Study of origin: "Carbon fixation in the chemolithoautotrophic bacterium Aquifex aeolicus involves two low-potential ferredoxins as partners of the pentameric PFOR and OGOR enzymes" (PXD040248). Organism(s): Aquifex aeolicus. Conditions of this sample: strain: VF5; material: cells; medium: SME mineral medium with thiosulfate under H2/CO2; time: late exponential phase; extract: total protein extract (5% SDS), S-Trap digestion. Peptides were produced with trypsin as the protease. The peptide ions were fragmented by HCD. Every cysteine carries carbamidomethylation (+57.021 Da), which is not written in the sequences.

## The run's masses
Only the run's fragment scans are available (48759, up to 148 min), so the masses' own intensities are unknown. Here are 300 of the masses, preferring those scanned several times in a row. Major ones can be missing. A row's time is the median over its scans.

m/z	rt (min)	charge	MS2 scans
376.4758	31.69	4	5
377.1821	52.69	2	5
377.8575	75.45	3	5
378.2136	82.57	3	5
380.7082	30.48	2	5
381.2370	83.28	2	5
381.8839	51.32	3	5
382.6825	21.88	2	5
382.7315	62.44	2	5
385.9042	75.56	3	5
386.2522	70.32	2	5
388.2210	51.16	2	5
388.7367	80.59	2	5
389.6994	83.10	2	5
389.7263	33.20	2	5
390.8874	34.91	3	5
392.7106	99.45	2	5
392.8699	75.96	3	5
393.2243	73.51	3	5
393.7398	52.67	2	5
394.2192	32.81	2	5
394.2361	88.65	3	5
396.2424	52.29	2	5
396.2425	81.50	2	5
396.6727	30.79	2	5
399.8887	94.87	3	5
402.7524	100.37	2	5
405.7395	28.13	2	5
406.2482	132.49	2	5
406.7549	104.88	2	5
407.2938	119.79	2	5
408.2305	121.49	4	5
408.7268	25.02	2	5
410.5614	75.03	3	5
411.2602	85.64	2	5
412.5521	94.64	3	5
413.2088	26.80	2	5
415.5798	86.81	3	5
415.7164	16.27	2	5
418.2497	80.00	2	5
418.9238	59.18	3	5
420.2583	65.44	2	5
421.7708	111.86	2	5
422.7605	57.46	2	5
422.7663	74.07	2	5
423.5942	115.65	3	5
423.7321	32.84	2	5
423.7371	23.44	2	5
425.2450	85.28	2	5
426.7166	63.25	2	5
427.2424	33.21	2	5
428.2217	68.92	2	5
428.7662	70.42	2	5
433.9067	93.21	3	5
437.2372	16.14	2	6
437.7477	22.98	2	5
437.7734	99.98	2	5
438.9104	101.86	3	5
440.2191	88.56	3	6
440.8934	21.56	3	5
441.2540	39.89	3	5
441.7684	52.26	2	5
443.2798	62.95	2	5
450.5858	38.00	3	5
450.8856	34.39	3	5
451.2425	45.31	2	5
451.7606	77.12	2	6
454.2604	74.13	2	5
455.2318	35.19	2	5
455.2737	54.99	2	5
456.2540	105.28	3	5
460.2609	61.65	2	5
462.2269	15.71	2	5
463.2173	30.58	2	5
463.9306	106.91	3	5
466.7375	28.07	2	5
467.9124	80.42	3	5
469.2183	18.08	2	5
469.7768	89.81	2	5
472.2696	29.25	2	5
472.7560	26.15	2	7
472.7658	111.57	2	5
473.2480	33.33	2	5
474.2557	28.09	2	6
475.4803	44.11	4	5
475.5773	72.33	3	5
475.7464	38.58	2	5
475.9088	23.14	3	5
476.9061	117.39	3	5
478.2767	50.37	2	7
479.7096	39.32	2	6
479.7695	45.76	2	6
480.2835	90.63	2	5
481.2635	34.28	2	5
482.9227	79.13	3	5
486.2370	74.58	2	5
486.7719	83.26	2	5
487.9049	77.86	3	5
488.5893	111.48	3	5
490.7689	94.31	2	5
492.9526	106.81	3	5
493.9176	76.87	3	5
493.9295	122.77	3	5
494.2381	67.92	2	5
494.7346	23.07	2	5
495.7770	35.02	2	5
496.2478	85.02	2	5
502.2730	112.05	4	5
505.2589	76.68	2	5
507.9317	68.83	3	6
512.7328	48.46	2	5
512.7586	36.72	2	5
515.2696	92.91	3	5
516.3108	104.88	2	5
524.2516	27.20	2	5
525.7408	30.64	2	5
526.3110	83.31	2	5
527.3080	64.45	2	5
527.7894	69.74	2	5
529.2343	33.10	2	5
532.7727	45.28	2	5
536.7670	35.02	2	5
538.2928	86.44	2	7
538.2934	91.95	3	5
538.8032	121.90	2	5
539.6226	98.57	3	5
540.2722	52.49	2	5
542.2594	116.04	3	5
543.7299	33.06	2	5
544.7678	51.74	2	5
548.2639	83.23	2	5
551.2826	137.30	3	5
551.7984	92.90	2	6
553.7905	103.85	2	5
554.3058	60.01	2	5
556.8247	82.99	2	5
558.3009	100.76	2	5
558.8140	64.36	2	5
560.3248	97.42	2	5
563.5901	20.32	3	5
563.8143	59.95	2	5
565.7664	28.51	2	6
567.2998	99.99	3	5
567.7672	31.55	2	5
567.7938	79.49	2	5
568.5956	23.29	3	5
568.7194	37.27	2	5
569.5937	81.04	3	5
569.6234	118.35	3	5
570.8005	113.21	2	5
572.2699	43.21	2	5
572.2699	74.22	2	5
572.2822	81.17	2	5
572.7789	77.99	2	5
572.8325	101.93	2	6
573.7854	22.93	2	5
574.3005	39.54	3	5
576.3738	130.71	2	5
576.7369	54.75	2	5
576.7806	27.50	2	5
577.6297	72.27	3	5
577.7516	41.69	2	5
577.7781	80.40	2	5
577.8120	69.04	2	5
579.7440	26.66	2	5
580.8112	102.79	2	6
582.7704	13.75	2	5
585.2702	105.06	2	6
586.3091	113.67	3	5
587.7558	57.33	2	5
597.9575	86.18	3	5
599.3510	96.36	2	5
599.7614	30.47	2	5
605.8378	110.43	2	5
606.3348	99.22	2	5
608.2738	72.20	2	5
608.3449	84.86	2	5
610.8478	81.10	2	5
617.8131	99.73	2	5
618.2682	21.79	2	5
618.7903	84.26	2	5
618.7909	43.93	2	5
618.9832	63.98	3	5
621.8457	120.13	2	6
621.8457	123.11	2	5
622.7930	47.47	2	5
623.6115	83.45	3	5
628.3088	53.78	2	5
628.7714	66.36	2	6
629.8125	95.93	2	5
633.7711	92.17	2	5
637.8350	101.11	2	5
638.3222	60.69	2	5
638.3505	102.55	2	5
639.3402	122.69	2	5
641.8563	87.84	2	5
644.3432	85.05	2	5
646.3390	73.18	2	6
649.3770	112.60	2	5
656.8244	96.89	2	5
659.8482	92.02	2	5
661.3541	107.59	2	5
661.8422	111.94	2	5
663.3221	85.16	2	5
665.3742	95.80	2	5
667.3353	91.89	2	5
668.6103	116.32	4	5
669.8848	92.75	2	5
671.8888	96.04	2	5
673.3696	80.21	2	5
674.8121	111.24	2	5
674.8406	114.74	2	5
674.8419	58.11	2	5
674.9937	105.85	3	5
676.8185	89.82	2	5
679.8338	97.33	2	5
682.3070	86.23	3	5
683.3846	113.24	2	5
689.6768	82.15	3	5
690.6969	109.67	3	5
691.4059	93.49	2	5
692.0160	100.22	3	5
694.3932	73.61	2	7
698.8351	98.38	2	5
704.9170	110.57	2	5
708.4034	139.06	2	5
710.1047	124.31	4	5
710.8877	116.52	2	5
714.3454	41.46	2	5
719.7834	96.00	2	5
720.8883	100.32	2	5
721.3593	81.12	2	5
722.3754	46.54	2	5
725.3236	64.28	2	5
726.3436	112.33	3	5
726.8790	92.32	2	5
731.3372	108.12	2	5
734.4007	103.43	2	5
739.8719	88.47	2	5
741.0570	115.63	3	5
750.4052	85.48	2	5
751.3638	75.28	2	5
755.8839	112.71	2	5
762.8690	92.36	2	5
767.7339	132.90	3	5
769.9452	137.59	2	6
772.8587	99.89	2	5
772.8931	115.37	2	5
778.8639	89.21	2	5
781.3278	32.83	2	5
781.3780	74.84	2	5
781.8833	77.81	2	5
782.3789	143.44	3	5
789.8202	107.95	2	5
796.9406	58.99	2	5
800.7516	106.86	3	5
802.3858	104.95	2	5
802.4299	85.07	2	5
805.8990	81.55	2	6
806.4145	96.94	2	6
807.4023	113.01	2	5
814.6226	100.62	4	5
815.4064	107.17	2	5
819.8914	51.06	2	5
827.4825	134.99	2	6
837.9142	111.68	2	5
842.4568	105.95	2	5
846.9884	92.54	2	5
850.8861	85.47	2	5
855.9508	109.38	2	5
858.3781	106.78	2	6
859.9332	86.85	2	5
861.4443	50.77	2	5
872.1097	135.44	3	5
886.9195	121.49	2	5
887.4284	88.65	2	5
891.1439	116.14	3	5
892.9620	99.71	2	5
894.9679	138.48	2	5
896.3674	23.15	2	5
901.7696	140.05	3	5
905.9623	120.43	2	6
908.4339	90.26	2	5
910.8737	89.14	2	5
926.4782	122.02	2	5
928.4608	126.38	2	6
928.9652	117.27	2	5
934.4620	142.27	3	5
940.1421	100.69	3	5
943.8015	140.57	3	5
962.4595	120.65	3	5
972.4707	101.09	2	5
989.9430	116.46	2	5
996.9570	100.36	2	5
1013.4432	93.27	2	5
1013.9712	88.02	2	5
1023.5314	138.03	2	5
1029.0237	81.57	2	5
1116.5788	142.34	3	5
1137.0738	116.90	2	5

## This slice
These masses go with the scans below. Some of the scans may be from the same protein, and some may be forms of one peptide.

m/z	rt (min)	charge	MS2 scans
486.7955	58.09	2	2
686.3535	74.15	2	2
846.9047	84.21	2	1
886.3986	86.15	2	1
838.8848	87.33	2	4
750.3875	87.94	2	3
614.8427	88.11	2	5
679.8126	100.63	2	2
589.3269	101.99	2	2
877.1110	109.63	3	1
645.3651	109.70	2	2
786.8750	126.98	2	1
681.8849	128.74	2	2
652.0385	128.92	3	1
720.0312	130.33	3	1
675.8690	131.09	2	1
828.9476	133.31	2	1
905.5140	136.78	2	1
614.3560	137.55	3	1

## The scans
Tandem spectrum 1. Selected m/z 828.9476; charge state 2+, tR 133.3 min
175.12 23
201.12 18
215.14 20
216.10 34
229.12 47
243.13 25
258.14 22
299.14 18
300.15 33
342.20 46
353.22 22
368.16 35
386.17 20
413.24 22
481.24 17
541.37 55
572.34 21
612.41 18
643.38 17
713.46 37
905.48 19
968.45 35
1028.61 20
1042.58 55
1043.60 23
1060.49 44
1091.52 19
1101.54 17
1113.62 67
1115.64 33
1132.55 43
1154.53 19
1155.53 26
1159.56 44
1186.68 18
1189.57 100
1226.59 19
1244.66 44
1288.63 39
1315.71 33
Candidate: no confident match

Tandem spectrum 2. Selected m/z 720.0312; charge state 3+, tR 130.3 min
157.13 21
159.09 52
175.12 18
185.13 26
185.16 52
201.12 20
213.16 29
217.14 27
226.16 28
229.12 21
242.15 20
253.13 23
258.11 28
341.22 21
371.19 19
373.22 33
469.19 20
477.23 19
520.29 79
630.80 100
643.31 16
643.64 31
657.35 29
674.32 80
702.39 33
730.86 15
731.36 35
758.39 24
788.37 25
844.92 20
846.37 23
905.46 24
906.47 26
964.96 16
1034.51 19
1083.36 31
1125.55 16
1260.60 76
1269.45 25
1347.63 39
Candidate: VLQELDISPEEFTHPTFR 99%
Protein: Uncharacterized protein aq_1824 (aq_1824, O67685)
Peak annotations:
157.13 21 none
159.09 52 none
175.12 18 y1
185.13 26 none
185.16 52 a2
201.12 20 internal-IS
213.16 29 b2
217.14 27 none
226.16 28 none
229.12 21 internal-LD
242.15 20 internal-LQ
253.13 23 none
258.11 28 internal-QE
341.22 21 b3
371.19 19 y6-NH3++
373.22 33 none
469.19 20 none
477.23 19 none
520.29 79 y4
630.80 100 y10++
643.31 16 none
643.64 31 none
657.35 29 y5
674.32 80 y11++
702.39 33 none
730.86 15 y12++
731.36 35 none
758.39 24 y6
788.37 25 y13++
844.92 20 y14++
846.37 23 none
905.46 24 y7
906.47 26 y7 iso1
964.96 16 y16-NH3++
1034.51 19 y8
1083.36 31 none
1125.55 16 none
1260.60 76 y10
1269.45 25 none
1347.63 39 y11

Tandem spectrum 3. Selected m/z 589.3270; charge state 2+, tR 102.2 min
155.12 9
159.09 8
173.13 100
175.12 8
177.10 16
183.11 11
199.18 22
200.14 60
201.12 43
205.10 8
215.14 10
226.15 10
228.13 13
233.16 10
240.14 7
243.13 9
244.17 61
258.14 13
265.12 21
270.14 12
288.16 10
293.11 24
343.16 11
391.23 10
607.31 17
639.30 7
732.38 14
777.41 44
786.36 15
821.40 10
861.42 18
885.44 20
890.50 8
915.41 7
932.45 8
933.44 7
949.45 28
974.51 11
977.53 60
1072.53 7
Candidate: TVSIGISEFPK 99%
Protein: GGDEF domain-containing protein (aq_563, O66835)
Peak annotations:
155.12 9 none
159.09 8 none
173.13 100 a2
175.12 8 none
177.10 16 none
183.11 11 b2-H2O
199.18 22 none
200.14 60 none
201.12 43 b2
205.10 8 none
215.14 10 none
226.15 10 y2-H2O
228.13 13 none
233.16 10 none
240.14 7 internal-SIG-H2O
243.13 9 none
244.17 61 y2
258.14 13 internal-SIG
265.12 21 none
270.14 12 b3-H2O
288.16 10 b3
293.11 24 none
343.16 11 none
391.23 10 y3
607.31 17 y5
639.30 7 none
732.38 14 none
777.41 44 y7
786.36 15 none
821.40 10 none
861.42 18 none
885.44 20 none
890.50 8 y8
915.41 7 none
932.45 8 none
933.44 7 none
949.45 28 none
974.51 11 none
977.53 60 y9
1072.53 7 none

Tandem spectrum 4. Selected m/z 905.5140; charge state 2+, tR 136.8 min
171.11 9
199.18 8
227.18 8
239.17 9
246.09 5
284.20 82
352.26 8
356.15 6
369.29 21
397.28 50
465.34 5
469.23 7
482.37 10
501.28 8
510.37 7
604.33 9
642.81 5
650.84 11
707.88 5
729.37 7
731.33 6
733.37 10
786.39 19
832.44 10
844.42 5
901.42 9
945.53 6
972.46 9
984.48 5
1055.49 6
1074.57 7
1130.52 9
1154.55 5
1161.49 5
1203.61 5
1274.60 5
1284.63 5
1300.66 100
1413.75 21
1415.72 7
Candidate: GLLILPEEIVETQEVK 99%
Protein: Uncharacterized protein aq_1824 (aq_1824, O67685)
Peak annotations:
171.11 9 b2
199.18 8 internal-LL-CO
227.18 8 internal-LL
239.17 9 none
246.09 5 none
284.20 82 b3
352.26 8 none
356.15 6 internal-PEE
369.29 21 a4
397.28 50 b4
465.34 5 none
469.23 7 internal-LPEE
482.37 10 a5
501.28 8 none
510.37 7 b5
604.33 9 y5
642.81 5 none
650.84 11 y11++
707.88 5 none
729.37 7 none
731.33 6 none
733.37 10 y6
786.39 19 none
832.44 10 y7
844.42 5 none
901.42 9 none
945.53 6 y8
972.46 9 none
984.48 5 none
1055.49 6 none
1074.57 7 y9
1130.52 9 none
1154.55 5 none
1161.49 5 none
1203.61 5 y10
1274.60 5 none
1284.63 5 none
1300.66 100 y11
1413.75 21 y12
1415.72 7 none

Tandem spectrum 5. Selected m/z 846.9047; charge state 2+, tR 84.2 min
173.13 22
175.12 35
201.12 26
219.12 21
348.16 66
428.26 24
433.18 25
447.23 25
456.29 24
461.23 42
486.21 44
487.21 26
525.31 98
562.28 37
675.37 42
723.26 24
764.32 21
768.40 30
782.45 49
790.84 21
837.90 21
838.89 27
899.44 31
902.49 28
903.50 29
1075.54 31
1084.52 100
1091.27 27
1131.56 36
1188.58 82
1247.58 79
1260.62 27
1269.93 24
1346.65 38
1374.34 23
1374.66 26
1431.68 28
Candidate: not identified

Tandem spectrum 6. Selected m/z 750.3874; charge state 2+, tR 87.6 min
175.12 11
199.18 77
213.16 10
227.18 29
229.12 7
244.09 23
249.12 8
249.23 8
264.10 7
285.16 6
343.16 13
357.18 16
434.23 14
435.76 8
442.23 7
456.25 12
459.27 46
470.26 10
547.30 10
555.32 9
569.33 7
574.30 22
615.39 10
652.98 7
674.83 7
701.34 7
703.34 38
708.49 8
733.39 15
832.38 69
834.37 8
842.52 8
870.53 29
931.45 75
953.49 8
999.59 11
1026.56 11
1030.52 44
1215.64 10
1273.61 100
Candidate: LIGGEVVEEN[Deamidated]GNLR 99%
Protein: UDP-N-acetylglucosamine 1-carboxyvinyltransferase (murA, O67315)
Peak annotations:
175.12 11 y1
199.18 77 a2
213.16 10 none
227.18 29 b2
229.12 7 internal-EV
244.09 23 internal-GGE
249.12 8 none
249.23 8 none
264.10 7 none
285.16 6 internal-GNL
343.16 13 internal-GGEV
357.18 16 internal-IGGE
434.23 14 none
435.76 8 none
442.23 7 none
456.25 12 none
459.27 46 y4
470.26 10 b5
547.30 10 none
555.32 9 none
569.33 7 b6
574.30 22 y5
615.39 10 none
652.98 7 none
674.83 7 none
701.34 7 none
703.34 38 y6
708.49 8 none
733.39 15 none
832.38 69 y7
834.37 8 none
842.52 8 none
870.53 29 none
931.45 75 y8
953.49 8 none
999.59 11 none
1026.56 11 none
1030.52 44 y9
1215.64 10 none
1273.61 100 y12

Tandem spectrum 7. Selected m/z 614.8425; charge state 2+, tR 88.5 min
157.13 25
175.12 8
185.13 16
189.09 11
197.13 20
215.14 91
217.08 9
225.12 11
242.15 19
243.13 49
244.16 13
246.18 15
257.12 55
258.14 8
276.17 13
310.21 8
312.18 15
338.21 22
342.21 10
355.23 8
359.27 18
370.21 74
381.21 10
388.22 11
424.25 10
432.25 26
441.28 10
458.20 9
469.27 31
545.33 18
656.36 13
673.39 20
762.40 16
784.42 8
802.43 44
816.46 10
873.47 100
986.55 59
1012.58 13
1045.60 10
Candidate: EIIAEQLGVEK 99%
Protein: Acyl carrier protein (acpP, O67611)
Peak annotations:
157.13 25 internal-IA-CO
175.12 8 none
185.13 16 internal-IA
189.09 11 none
197.13 20 none
215.14 91 a2
217.08 9 none
225.12 11 b2-H2O
242.15 19 internal-QL
243.13 49 b2
244.16 13 none
246.18 15 none
257.12 55 none
258.14 8 y2-H2O
276.17 13 none
310.21 8 none
312.18 15 none
338.21 22 b3-H2O
342.21 10 none
355.23 8 none
359.27 18 none
370.21 74 none
381.21 10 none
388.22 11 none
424.25 10 none
432.25 26 y4
441.28 10 none
458.20 9 none
469.27 31 none
545.33 18 y5
656.36 13 y6-NH3
673.39 20 y6
762.40 16 none
784.42 8 y7-H2O
802.43 44 y7
816.46 10 none
873.47 100 y8
986.55 59 y9
1012.58 13 none
1045.60 10 none

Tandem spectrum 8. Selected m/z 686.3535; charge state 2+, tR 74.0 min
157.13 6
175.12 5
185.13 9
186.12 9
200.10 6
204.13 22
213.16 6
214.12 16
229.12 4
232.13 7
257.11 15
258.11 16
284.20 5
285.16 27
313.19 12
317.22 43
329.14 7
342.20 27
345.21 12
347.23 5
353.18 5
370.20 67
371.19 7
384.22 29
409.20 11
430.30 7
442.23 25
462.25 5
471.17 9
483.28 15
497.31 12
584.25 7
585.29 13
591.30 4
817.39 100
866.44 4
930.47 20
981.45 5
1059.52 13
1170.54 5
Candidate: LAQEIPEEDLSK 99%
Protein: Uncharacterized protein aq_1824 (aq_1824, O67685)
Peak annotations:
157.13 6 a2
175.12 5 none
185.13 9 b2
186.12 9 none
200.10 6 none
204.13 22 none
213.16 6 none
214.12 16 none
229.12 4 none
232.13 7 none
257.11 15 none
258.11 16 none
284.20 5 none
285.16 27 none
313.19 12 b3
317.22 43 none
329.14 7 internal-AQE
342.20 27 none
345.21 12 none
347.23 5 y3
353.18 5 internal-QEI-H2O
370.20 67 none
371.19 7 internal-QEI
384.22 29 none
409.20 11 y7++
430.30 7 none
442.23 25 b4
462.25 5 y4
471.17 9 internal-PEED
483.28 15 none
497.31 12 none
584.25 7 internal-PEEDL
585.29 13 y10-H2O++
591.30 4 y5
817.39 100 y7
866.44 4 none
930.47 20 y8
981.45 5 none
1059.52 13 y9
1170.54 5 none

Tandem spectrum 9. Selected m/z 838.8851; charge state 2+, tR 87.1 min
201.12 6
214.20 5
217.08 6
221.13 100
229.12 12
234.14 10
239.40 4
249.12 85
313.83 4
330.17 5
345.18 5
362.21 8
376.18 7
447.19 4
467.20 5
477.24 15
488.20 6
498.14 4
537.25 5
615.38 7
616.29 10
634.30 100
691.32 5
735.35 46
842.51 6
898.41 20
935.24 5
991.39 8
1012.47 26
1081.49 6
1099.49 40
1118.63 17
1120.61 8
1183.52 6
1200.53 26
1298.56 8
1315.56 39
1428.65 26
Candidate: TFLDTSNYTPSSESK 99%
Protein: Uncharacterized protein aq_1824 (aq_1824, O67685)
Peak annotations:
201.12 6 internal-LD-CO
214.20 5 none
217.08 6 internal-DT
221.13 100 a2
229.12 12 internal-LD
234.14 10 y2
239.40 4 none
249.12 85 b2
313.83 4 none
330.17 5 internal-LDT
345.18 5 y3-H2O
362.21 8 b3
376.18 7 none
447.19 4 none
467.20 5 none
477.24 15 b4
488.20 6 internal-PSSES
498.14 4 none
537.25 5 y5
615.38 7 none
616.29 10 y6-H2O
634.30 100 y6
691.32 5 none
735.35 46 y7
842.51 6 none
898.41 20 y8
935.24 5 none
991.39 8 none
1012.47 26 y9
1081.49 6 y10-H2O
1099.49 40 y10
1118.63 17 none
1120.61 8 none
1183.52 6 y11-NH3
1200.53 26 y11
1298.56 8 none
1315.56 39 y12
1428.65 26 y13

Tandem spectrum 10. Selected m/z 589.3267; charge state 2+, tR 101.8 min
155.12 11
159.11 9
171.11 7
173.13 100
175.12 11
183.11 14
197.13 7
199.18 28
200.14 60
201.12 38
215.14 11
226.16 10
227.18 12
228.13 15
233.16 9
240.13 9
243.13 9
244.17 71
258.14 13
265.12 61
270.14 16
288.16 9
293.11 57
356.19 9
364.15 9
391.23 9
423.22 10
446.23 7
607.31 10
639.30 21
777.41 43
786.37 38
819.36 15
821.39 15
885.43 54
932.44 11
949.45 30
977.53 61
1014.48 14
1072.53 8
The same precursor as scan 3 and at about the same time. Shared peaks include that scan's b2, b3, y2, y3, y5, y7 and y9.
Candidate: TVSIGISEFPK 99%
Protein: GGDEF domain-containing protein (aq_563, O66835)
Peak annotations:
155.12 11 none
159.11 9 none
171.11 7 none
173.13 100 a2
175.12 11 none
183.11 14 b2-H2O
197.13 7 none
199.18 28 none
200.14 60 none
201.12 38 b2
215.14 11 none
226.16 10 y2-H2O
227.18 12 none
228.13 15 none
233.16 9 none
240.13 9 internal-SIG-H2O
243.13 9 none
244.17 71 y2
258.14 13 internal-SIG
265.12 61 none
270.14 16 b3-H2O
288.16 9 b3
293.11 57 none
356.19 9 none
364.15 9 internal-SEF
391.23 9 y3
423.22 10 none
446.23 7 none
607.31 10 y5
639.30 21 none
777.41 43 y7
786.37 38 none
819.36 15 none
821.39 15 none
885.43 54 none
932.44 11 none
949.45 30 none
977.53 61 y9
1014.48 14 none
1072.53 8 none
Probably co-isolated: YEVFTDFEK, charge 2, m/z 589.27; its peaks: b2 293.11, y3 423.22, y5 639.30, y6 786.37, y7 885.43, y8 1014.48

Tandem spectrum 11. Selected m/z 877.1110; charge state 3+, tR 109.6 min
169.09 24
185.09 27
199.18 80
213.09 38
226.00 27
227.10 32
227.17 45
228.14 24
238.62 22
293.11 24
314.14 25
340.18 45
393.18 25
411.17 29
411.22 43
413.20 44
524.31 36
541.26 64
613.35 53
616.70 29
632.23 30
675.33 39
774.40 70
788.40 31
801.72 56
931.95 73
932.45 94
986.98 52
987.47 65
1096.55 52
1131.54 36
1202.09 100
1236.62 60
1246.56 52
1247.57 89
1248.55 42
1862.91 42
Candidate: unknown

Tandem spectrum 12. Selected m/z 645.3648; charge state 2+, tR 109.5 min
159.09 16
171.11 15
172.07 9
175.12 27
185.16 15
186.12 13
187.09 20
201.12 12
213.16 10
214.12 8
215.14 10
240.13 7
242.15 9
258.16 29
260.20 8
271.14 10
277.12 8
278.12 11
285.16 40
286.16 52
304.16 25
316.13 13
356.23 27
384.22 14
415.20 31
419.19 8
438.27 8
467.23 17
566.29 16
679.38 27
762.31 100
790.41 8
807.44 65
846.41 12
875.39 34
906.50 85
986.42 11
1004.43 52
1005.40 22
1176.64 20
Candidate: IGNVVQLVYER 99%
Protein: GGDEF domain-containing protein (aq_563, O66835)
Peak annotations:
159.09 16 none
171.11 15 b2
172.07 9 internal-GN
175.12 27 y1
185.16 15 internal-LV-CO
186.12 13 internal-NV-CO
187.09 20 none
201.12 12 none
213.16 10 internal-LV
214.12 8 internal-NV
215.14 10 none
240.13 7 none
242.15 9 internal-QL
258.16 29 none
260.20 8 none
271.14 10 internal-GNV
277.12 8 none
278.12 11 none
285.16 40 b3
286.16 52 none
304.16 25 y2
316.13 13 none
356.23 27 a4
384.22 14 b4
415.20 31 none
419.19 8 none
438.27 8 none
467.23 17 y3
566.29 16 y4
679.38 27 y5
762.31 100 none
790.41 8 y6-NH3
807.44 65 y6
846.41 12 none
875.39 34 none
906.50 85 y7
986.42 11 none
1004.43 52 none
1005.40 22 none
1176.64 20 y10
Probably co-isolated: VWELPMDDER, charge 2, m/z 645.29; its peaks: b2 286.16, b3 415.20, y3 419.19, y6 762.31, y7 875.39, b8 986.42, y8 1004.43

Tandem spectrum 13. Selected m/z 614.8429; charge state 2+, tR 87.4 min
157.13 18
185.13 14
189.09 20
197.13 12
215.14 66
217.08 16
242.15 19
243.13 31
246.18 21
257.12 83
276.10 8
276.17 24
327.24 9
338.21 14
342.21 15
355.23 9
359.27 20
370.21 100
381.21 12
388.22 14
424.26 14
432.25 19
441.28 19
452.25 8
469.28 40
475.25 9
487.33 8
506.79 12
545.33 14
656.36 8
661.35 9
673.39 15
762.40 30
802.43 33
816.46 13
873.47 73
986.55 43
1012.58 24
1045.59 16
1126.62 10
The same precursor as scan 7. The peaks in common include scan 7's b2, y4, y5, y6, y7, y8 and y9.
Candidate: EIIAEQLGVEK 98%
Protein: Acyl carrier protein (acpP, O67611)
Peak annotations:
157.13 18 none
185.13 14 none
189.09 20 none
197.13 12 none
215.14 66 a2
217.08 16 none
242.15 19 none
243.13 31 b2
246.18 21 none
257.12 83 none
276.10 8 none
276.17 24 none
327.24 9 none
338.21 14 b3-H2O
342.21 15 none
355.23 9 none
359.27 20 none
370.21 100 none
381.21 12 none
388.22 14 none
424.26 14 none
432.25 19 y4
441.28 19 none
452.25 8 none
469.28 40 none
475.25 9 none
487.33 8 none
506.79 12 none
545.33 14 y5
656.36 8 y6-NH3
661.35 9 none
673.39 15 y6
762.40 30 none
802.43 33 y7
816.46 13 none
873.47 73 y8
986.55 43 y9
1012.58 24 none
1045.59 16 none
1126.62 10 none

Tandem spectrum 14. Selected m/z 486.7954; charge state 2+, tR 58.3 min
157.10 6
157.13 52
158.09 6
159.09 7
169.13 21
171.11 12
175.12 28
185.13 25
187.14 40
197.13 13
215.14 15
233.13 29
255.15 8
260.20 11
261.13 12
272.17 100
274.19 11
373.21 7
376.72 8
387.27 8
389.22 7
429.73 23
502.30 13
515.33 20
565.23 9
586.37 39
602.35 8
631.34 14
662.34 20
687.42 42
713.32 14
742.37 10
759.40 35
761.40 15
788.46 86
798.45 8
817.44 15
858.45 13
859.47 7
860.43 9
Candidate: ALTTAQLVR 99%
Protein: GGDEF domain-containing protein (aq_563, O66835)
Peak annotations:
157.10 6 none
157.13 52 a2
158.09 6 y1-NH3
159.09 7 none
169.13 21 none
171.11 12 none
175.12 28 y1
185.13 25 b2
187.14 40 none
197.13 13 none
215.14 15 none
233.13 29 none
255.15 8 none
260.20 11 none
261.13 12 none
272.17 100 none
274.19 11 y2
373.21 7 none
376.72 8 none
387.27 8 y3
389.22 7 none
429.73 23 none
502.30 13 none
515.33 20 y4
565.23 9 none
586.37 39 y5
602.35 8 none
631.34 14 none
662.34 20 none
687.42 42 y6
713.32 14 none
742.37 10 none
759.40 35 none
761.40 15 none
788.46 86 y7
798.45 8 none
817.44 15 none
858.45 13 none
859.47 7 none
860.43 9 none

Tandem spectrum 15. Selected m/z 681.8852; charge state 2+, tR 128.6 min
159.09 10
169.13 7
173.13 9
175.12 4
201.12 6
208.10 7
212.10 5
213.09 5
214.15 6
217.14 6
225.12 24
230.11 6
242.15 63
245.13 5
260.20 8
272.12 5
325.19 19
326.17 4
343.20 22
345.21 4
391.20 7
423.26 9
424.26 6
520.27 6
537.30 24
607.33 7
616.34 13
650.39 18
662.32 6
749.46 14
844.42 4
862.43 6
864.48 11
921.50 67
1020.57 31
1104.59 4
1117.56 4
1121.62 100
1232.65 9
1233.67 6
Candidate: IQTVGDVINYLK 99%
Protein: Acyl carrier protein (acpP, O67611)
Peak annotations:
159.09 10 none
169.13 7 none
173.13 9 internal-TV-CO
175.12 4 none
201.12 6 internal-TV
208.10 7 none
212.10 5 internal-QT-H2O
213.09 5 none
214.15 6 a2
217.14 6 none
225.12 24 b2-NH3
230.11 6 internal-QT
242.15 63 b2
245.13 5 none
260.20 8 y2
272.12 5 internal-VGD
325.19 19 b3-H2O
326.17 4 b3-NH3
343.20 22 b3
345.21 4 none
391.20 7 internal-INY
423.26 9 y3
424.26 6 b4-H2O
520.27 6 y4-NH3
537.30 24 y4
607.33 7 none
616.34 13 y11-H2O++
650.39 18 y5
662.32 6 none
749.46 14 y6
844.42 4 none
862.43 6 none
864.48 11 y7
921.50 67 y8
1020.57 31 y9
1104.59 4 y10-NH3
1117.56 4 none
1121.62 100 y10
1232.65 9 y11-NH3
1233.67 6 none

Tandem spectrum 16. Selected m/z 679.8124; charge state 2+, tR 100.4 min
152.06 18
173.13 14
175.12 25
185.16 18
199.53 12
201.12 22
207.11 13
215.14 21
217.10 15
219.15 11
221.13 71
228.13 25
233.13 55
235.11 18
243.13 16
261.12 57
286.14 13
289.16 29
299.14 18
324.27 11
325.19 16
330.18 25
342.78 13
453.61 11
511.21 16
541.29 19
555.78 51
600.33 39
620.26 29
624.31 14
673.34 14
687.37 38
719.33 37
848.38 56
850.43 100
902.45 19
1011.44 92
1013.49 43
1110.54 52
Candidate: FSIYEVTDDNR 99%
Protein: GGDEF domain-containing protein (aq_563, O66835)
Peak annotations:
152.06 18 none
173.13 14 none
175.12 25 y1
185.16 18 none
199.53 12 none
201.12 22 none
207.11 13 a2
215.14 21 none
217.10 15 b2-H2O
219.15 11 none
221.13 71 none
228.13 25 none
233.13 55 none
235.11 18 b2
243.13 16 none
261.12 57 none
286.14 13 none
289.16 29 y2
299.14 18 none
324.27 11 none
325.19 16 none
330.18 25 b3-H2O
342.78 13 none
453.61 11 none
511.21 16 none
541.29 19 none
555.78 51 none
600.33 39 none
620.26 29 y5
624.31 14 none
673.34 14 none
687.37 38 none
719.33 37 y6
848.38 56 y7
850.43 100 none
902.45 19 none
1011.44 92 y8
1013.49 43 none
1110.54 52 none
Probably co-isolated: TFPYYSPNIEK, charge 2, m/z 679.83; its peaks: y5 600.33, y6 687.37, y7 850.43, y8 1013.49, y9 1110.54

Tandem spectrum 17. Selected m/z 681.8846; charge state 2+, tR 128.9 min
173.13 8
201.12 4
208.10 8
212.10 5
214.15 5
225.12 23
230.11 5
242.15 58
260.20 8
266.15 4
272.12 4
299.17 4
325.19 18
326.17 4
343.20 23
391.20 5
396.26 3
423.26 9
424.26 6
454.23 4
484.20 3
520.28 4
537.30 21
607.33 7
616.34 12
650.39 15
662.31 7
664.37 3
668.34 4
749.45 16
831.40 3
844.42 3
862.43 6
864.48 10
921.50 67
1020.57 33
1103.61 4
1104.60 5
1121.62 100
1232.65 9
Same precursor as scan 15 and at about the same time. Recurring here: scan 15's y3, y4, y5, y6, y7, y8, y9 and y10.
Candidate: IQTVGDVINYLK 99%
Protein: Acyl carrier protein (acpP, O67611)
Peak annotations:
173.13 8 internal-TV-CO
201.12 4 internal-TV
208.10 8 none
212.10 5 internal-QT-H2O
214.15 5 a2
225.12 23 b2-NH3
230.11 5 internal-QT
242.15 58 b2
260.20 8 y2
266.15 4 none
272.12 4 internal-VGD
299.17 4 none
325.19 18 b3-H2O
326.17 4 b3-NH3
343.20 23 b3
391.20 5 internal-INY
396.26 3 none
423.26 9 y3
424.26 6 b4-H2O
454.23 4 none
484.20 3 none
520.28 4 y4-NH3
537.30 21 y4
607.33 7 none
616.34 12 y11-H2O++
650.39 15 y5
662.31 7 none
664.37 3 none
668.34 4 none
749.45 16 y6
831.40 3 none
844.42 3 none
862.43 6 none
864.48 10 y7
921.50 67 y8
1020.57 33 y9
1103.61 4 y10-H2O
1104.60 5 y10-NH3
1121.62 100 y10
1232.65 9 y11-NH3

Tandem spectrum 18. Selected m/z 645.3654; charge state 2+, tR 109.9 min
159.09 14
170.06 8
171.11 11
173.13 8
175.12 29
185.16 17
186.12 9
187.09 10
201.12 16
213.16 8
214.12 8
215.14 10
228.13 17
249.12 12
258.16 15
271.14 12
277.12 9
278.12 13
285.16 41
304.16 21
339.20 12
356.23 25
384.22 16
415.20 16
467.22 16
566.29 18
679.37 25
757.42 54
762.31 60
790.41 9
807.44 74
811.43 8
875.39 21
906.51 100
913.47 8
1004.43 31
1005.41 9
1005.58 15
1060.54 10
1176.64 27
The same precursor as scan 12 and at about the same time. Shared peaks include scan 12's y1, y2, y3, y4, y5, y6, y7 and y10.
Candidate: IGNVVQLVYER 99%
Protein: GGDEF domain-containing protein (aq_563, O66835)
Peak annotations:
159.09 14 none
170.06 8 none
171.11 11 b2
173.13 8 none
175.12 29 y1
185.16 17 internal-LV-CO
186.12 9 internal-NV-CO
187.09 10 none
201.12 16 none
213.16 8 internal-LV
214.12 8 internal-NV
215.14 10 none
228.13 17 internal-VQ
249.12 12 none
258.16 15 none
271.14 12 internal-GNV
277.12 9 none
278.12 13 none
285.16 41 b3
304.16 21 y2
339.20 12 none
356.23 25 a4
384.22 16 b4
415.20 16 none
467.22 16 y3
566.29 18 y4
679.37 25 y5
757.42 54 none
762.31 60 none
790.41 9 y6-NH3
807.44 74 y6
811.43 8 none
875.39 21 none
906.51 100 y7
913.47 8 none
1004.43 31 none
1005.41 9 none
1005.58 15 y8
1060.54 10 none
1176.64 27 y10
Probably co-isolated: VWELPMDDER, charge 2, m/z 645.29; its peaks: b3 415.20, y6 762.31, y7 875.39, y8 1004.43

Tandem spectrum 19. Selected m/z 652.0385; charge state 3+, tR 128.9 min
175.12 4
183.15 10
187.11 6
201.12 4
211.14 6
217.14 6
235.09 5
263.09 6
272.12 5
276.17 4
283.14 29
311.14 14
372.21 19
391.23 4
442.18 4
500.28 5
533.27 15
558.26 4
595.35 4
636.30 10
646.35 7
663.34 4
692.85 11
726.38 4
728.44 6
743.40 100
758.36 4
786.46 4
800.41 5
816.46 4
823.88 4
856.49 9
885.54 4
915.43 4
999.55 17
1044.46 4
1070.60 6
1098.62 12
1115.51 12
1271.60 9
Candidate: FKEPIIGVDVLPITQER 99%
Protein: PNPLA domain-containing protein (aq_1386, O67393)
Peak annotations:
175.12 4 y1
183.15 10 internal-PI-CO
187.11 6 none
201.12 4 none
211.14 6 internal-PI
217.14 6 none
235.09 5 none
263.09 6 none
272.12 5 internal-GVD
276.17 4 b2
283.14 29 none
311.14 14 none
372.21 19 y6++
391.23 4 none
442.18 4 none
500.28 5 b9++
533.27 15 y4
558.26 4 none
595.35 4 internal-PIIGVD
636.30 10 none
646.35 7 y5
663.34 4 none
692.85 11 none
726.38 4 y6-NH3
728.44 6 b6
743.40 100 y6
758.36 4 none
786.46 4 none
800.41 5 none
816.46 4 none
823.88 4 none
856.49 9 y7
885.54 4 none
915.43 4 none
999.55 17 b9
1044.46 4 none
1070.60 6 y9
1098.62 12 b10
1115.51 12 none
1271.60 9 none
Probably co-isolated: YFMMIGVAEDHASNPFK, charge 3, m/z 652.97; its peaks: b2 311.14, y3 391.23, b3 442.18, y6 663.34, y7 800.41, y8 915.43, y10 1115.51, y12 1271.60

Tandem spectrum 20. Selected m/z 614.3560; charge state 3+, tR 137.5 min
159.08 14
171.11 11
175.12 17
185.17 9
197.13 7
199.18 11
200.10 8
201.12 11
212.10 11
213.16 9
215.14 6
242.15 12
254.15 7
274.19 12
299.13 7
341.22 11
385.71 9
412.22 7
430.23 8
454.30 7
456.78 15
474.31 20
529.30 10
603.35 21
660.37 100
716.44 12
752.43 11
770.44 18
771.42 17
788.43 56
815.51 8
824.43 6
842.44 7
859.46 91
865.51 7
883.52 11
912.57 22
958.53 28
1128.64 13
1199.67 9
Candidate: ASASLVLAGLVAQGETVVR 99%
Protein: UDP-N-acetylglucosamine 1-carboxyvinyltransferase (murA, O67315)
Peak annotations:
159.08 14 b2
171.11 11 internal-GL
175.12 17 y1
185.17 9 internal-LV-CO
197.13 7 none
199.18 11 none
200.10 8 internal-AQ
201.12 11 internal-SL
212.10 11 b3-H2O
213.16 9 internal-LV
215.14 6 none
242.15 12 internal-LAG
254.15 7 none
274.19 12 y2
299.13 7 b4-H2O
341.22 11 internal-VLAG
385.71 9 y7-H2O++
412.22 7 b5-H2O
430.23 8 b5
454.30 7 none
456.78 15 none
474.31 20 y4
529.30 10 b6
603.35 21 none
660.37 100 y6
716.44 12 none
752.43 11 b9-H2O
770.44 18 b9
771.42 17 none
788.43 56 y7
815.51 8 none
824.43 6 none
842.44 7 y8-NH3
859.46 91 y8
865.51 7 b10-H2O
883.52 11 b10
912.57 22 none
958.53 28 y9
1128.64 13 y11
1199.67 9 y12

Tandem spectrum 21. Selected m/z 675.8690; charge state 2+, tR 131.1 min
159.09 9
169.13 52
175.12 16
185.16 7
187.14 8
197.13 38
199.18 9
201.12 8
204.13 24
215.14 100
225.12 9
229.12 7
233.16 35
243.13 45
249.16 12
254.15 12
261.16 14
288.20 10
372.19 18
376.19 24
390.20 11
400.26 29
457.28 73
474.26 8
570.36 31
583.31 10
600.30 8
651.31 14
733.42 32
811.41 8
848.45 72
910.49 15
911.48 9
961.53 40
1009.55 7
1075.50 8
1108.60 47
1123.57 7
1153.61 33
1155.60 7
Candidate: EIFLDYIGPVGK 99%
Protein: Uncharacterized protein aq_1824 (aq_1824, O67685)
Peak annotations:
159.09 9 none
169.13 52 internal-PV-CO
175.12 16 none
185.16 7 none
187.14 8 none
197.13 38 internal-PV
199.18 9 none
201.12 8 internal-LD-CO
204.13 24 y2
215.14 100 a2
225.12 9 b2-H2O
229.12 7 internal-LD
233.16 35 internal-IF-CO
243.13 45 b2
249.16 12 none
254.15 12 internal-GPV
261.16 14 internal-IF
288.20 10 none
372.19 18 b3-H2O
376.19 24 internal-FLD
390.20 11 b3
400.26 29 y4
457.28 73 y5
474.26 8 none
570.36 31 y6
583.31 10 none
600.30 8 b5-H2O
651.31 14 none
733.42 32 y7
811.41 8 none
848.45 72 y8
910.49 15 none
911.48 9 none
961.53 40 y9
1009.55 7 none
1075.50 8 none
1108.60 47 y10
1123.57 7 none
1153.61 33 none
1155.60 7 none

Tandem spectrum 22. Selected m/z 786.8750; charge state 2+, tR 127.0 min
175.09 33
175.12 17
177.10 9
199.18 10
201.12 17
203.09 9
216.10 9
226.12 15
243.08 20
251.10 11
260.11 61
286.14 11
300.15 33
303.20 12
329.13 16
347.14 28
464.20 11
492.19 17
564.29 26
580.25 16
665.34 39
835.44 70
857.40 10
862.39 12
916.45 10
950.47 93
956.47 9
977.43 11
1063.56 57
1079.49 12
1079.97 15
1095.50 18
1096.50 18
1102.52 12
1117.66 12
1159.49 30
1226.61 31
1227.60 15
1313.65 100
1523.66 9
Candidate: MQSYIDGLTGAFNR 99%
Protein: GGDEF domain-containing protein (aq_563, O66835)
Peak annotations:
175.09 33 none
175.12 17 y1
177.10 9 none
199.18 10 none
201.12 17 none
203.09 9 none
216.10 9 internal-QS
226.12 15 none
243.08 20 b2-NH3
251.10 11 internal-SY
260.11 61 b2
286.14 11 internal-IDG
300.15 33 none
303.20 12 none
329.13 16 b3-H2O
347.14 28 b3
464.20 11 none
492.19 17 b4-H2O
564.29 26 y5
580.25 16 none
665.34 39 y6
835.44 70 y8
857.40 10 none
862.39 12 none
916.45 10 none
950.47 93 y9
956.47 9 none
977.43 11 none
1063.56 57 y10
1079.49 12 none
1079.97 15 none
1095.50 18 none
1096.50 18 none
1102.52 12 none
1117.66 12 none
1159.49 30 none
1226.61 31 y11
1227.60 15 none
1313.65 100 y12
1523.66 9 none

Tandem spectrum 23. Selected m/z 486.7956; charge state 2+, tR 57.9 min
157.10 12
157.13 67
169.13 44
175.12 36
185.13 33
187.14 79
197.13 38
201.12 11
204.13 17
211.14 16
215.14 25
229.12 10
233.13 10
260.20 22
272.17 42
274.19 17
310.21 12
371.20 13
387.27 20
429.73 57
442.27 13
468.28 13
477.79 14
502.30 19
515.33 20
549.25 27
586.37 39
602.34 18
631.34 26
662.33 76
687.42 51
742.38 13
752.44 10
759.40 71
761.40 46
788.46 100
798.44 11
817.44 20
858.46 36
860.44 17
The same precursor as scan 14 and at about the same time. Shared peaks include that scan's b2, y1, y2, y3, y4, y5, y6 and y7.
Candidate: ALTTAQLVR 99%
Protein: GGDEF domain-containing protein (aq_563, O66835)
Peak annotations:
157.10 12 none
157.13 67 a2
169.13 44 none
175.12 36 y1
185.13 33 b2
187.14 79 none
197.13 38 none
201.12 11 none
204.13 17 none
211.14 16 none
215.14 25 none
229.12 10 none
233.13 10 none
260.20 22 none
272.17 42 none
274.19 17 y2
310.21 12 none
371.20 13 none
387.27 20 y3
429.73 57 none
442.27 13 y8-H2O++
468.28 13 none
477.79 14 p-H2O++
502.30 19 none
515.33 20 y4
549.25 27 none
586.37 39 y5
602.34 18 none
631.34 26 none
662.33 76 none
687.42 51 y6
742.38 13 none
752.44 10 none
759.40 71 none
761.40 46 none
788.46 100 y7
798.44 11 none
817.44 20 none
858.46 36 none
860.44 17 none
Probably co-isolated: IPVLSEEGK, charge 2, m/z 486.27; its peaks: y2 204.13, b2 211.14, b3 310.21, y5 549.25, y6 662.33, y7 761.40, y8 858.46

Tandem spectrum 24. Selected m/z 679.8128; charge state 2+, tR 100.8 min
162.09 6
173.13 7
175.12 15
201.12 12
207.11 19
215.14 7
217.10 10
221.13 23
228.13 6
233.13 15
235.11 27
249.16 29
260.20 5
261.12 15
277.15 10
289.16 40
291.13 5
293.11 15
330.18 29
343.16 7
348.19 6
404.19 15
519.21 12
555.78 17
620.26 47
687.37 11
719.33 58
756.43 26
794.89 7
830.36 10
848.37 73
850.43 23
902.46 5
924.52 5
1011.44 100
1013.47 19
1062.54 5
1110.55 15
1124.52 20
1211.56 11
Same precursor as scan 16 and at about the same time. Shared peaks include that scan's b2, y1, y2, y5, y6, y7 and y8.
Candidate: FSIYEVTDDNR 99%
Protein: GGDEF domain-containing protein (aq_563, O66835)
Peak annotations:
162.09 6 none
173.13 7 internal-SI-CO
175.12 15 y1
201.12 12 internal-SI
207.11 19 a2
215.14 7 none
217.10 10 b2-H2O
221.13 23 none
228.13 6 none
233.13 15 none
235.11 27 b2
249.16 29 internal-IY-CO
260.20 5 none
261.12 15 none
277.15 10 internal-IY
289.16 40 y2
291.13 5 none
293.11 15 internal-YE
330.18 29 b3-H2O
343.16 7 none
348.19 6 b3
404.19 15 y3
519.21 12 y4
555.78 17 none
620.26 47 y5
687.37 11 none
719.33 58 y6
756.43 26 none
794.89 7 none
830.36 10 y7-H2O
848.37 73 y7
850.43 23 none
902.46 5 none
924.52 5 none
1011.44 100 y8
1013.47 19 none
1062.54 5 none
1110.55 15 none
1124.52 20 y9
1211.56 11 y10

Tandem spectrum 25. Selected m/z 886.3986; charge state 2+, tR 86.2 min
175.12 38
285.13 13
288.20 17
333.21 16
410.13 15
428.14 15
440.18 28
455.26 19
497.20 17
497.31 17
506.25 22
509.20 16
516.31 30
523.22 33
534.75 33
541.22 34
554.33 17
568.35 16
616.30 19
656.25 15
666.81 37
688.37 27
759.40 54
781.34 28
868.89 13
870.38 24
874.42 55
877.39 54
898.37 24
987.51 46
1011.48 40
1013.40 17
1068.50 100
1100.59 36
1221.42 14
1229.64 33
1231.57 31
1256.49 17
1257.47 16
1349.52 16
Candidate: [Gln->pyro-Glu]-QVNDTYGHDAGDEVLR 99%
Protein: GGDEF domain-containing protein (aq_563, O66835)
Peak annotations:
175.12 38 y1
285.13 13 none
288.20 17 y2
333.21 16 none
410.13 15 none
428.14 15 none
440.18 28 b4
455.26 19 none
497.20 17 none
497.31 17 none
506.25 22 y9++
509.20 16 none
516.31 30 y4
523.22 33 b5-H2O
534.75 33 y10++
541.22 34 b5
554.33 17 none
568.35 16 none
616.30 19 y11++
656.25 15 none
666.81 37 y12++
688.37 27 y6
759.40 54 y7
781.34 28 y14++
868.89 13 none
870.38 24 none
874.42 55 y8
877.39 54 p-H2O++
898.37 24 b8
987.51 46 none
1011.48 40 y9
1013.40 17 b9
1068.50 100 y10
1100.59 36 none
1221.42 14 none
1229.64 33 none
1231.57 31 y11
1256.49 17 b12
1257.47 16 none
1349.52 16 none

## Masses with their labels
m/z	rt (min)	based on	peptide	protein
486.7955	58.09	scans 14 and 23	ALTTAQLVR	GGDEF domain-containing protein (O66835)
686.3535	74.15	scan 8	LAQEIPEEDLSK	aq_1824
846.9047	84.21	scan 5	unlabelled	-
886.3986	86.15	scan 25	[Gln->pyro-Glu]-QVNDTYGHDAGDEVLR	GGDEF domain-containing protein (O66835)
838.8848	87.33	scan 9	TFLDTSNYTPSSESK	aq_1824
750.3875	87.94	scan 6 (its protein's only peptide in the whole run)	LIGGEVVEEN[Deamidated]GNLR	murA (rests on one peptide)
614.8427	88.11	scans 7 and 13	EIIAEQLGVEK	acpP
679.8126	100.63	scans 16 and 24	FSIYEVTDDNR	GGDEF domain-containing protein (O66835)
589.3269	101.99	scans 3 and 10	TVSIGISEFPK	GGDEF domain-containing protein (O66835)
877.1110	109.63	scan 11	unlabelled	-
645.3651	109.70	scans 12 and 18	IGNVVQLVYER	GGDEF domain-containing protein (O66835)
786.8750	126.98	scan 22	MQSYIDGLTGAFNR	GGDEF domain-containing protein (O66835)
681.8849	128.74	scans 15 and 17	IQTVGDVINYLK	acpP
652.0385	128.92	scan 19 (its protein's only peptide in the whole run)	FKEPIIGVDVLPITQER	PNPLA domain-containing protein (O67393) (rests on one peptide)
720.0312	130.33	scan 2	VLQELDISPEEFTHPTFR	aq_1824
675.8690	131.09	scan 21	EIFLDYIGPVGK	aq_1824
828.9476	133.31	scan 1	unlabelled	-
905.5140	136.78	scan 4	GLLILPEEIVETQEVK	aq_1824
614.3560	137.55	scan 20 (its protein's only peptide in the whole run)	ASASLVLAGLVAQGETVVR	murA (rests on one peptide)

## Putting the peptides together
- Scans 2, 4, 8, 9 and 21: 5 peptides of Uncharacterized protein aq_1824 (aq_1824, O67685). These scans cover residues 63-77, 232-247, 288-299, 305-322 and 328-339 of its 355 residues.
- Scans 3, 10, 12, 14, 16, 18, 22, 23, 24 and 25: 6 peptides of GGDEF domain-containing protein (aq_563, O66835). These scans cover residues 40-48, 318-328, 398-408, 443-456, 489-504 and 567-577 of its 618 residues.
- Scans 6 and 20: 2 peptides of UDP-N-acetylglucosamine 1-carboxyvinyltransferase (murA, O67315). These scans cover residues 275-288 and 378-396 of its 425 residues.
- Scans 7, 13, 15 and 17: 2 peptides of Acyl carrier protein (acpP, O67611). These scans cover residues 9-19 and 62-73 of its 78 residues.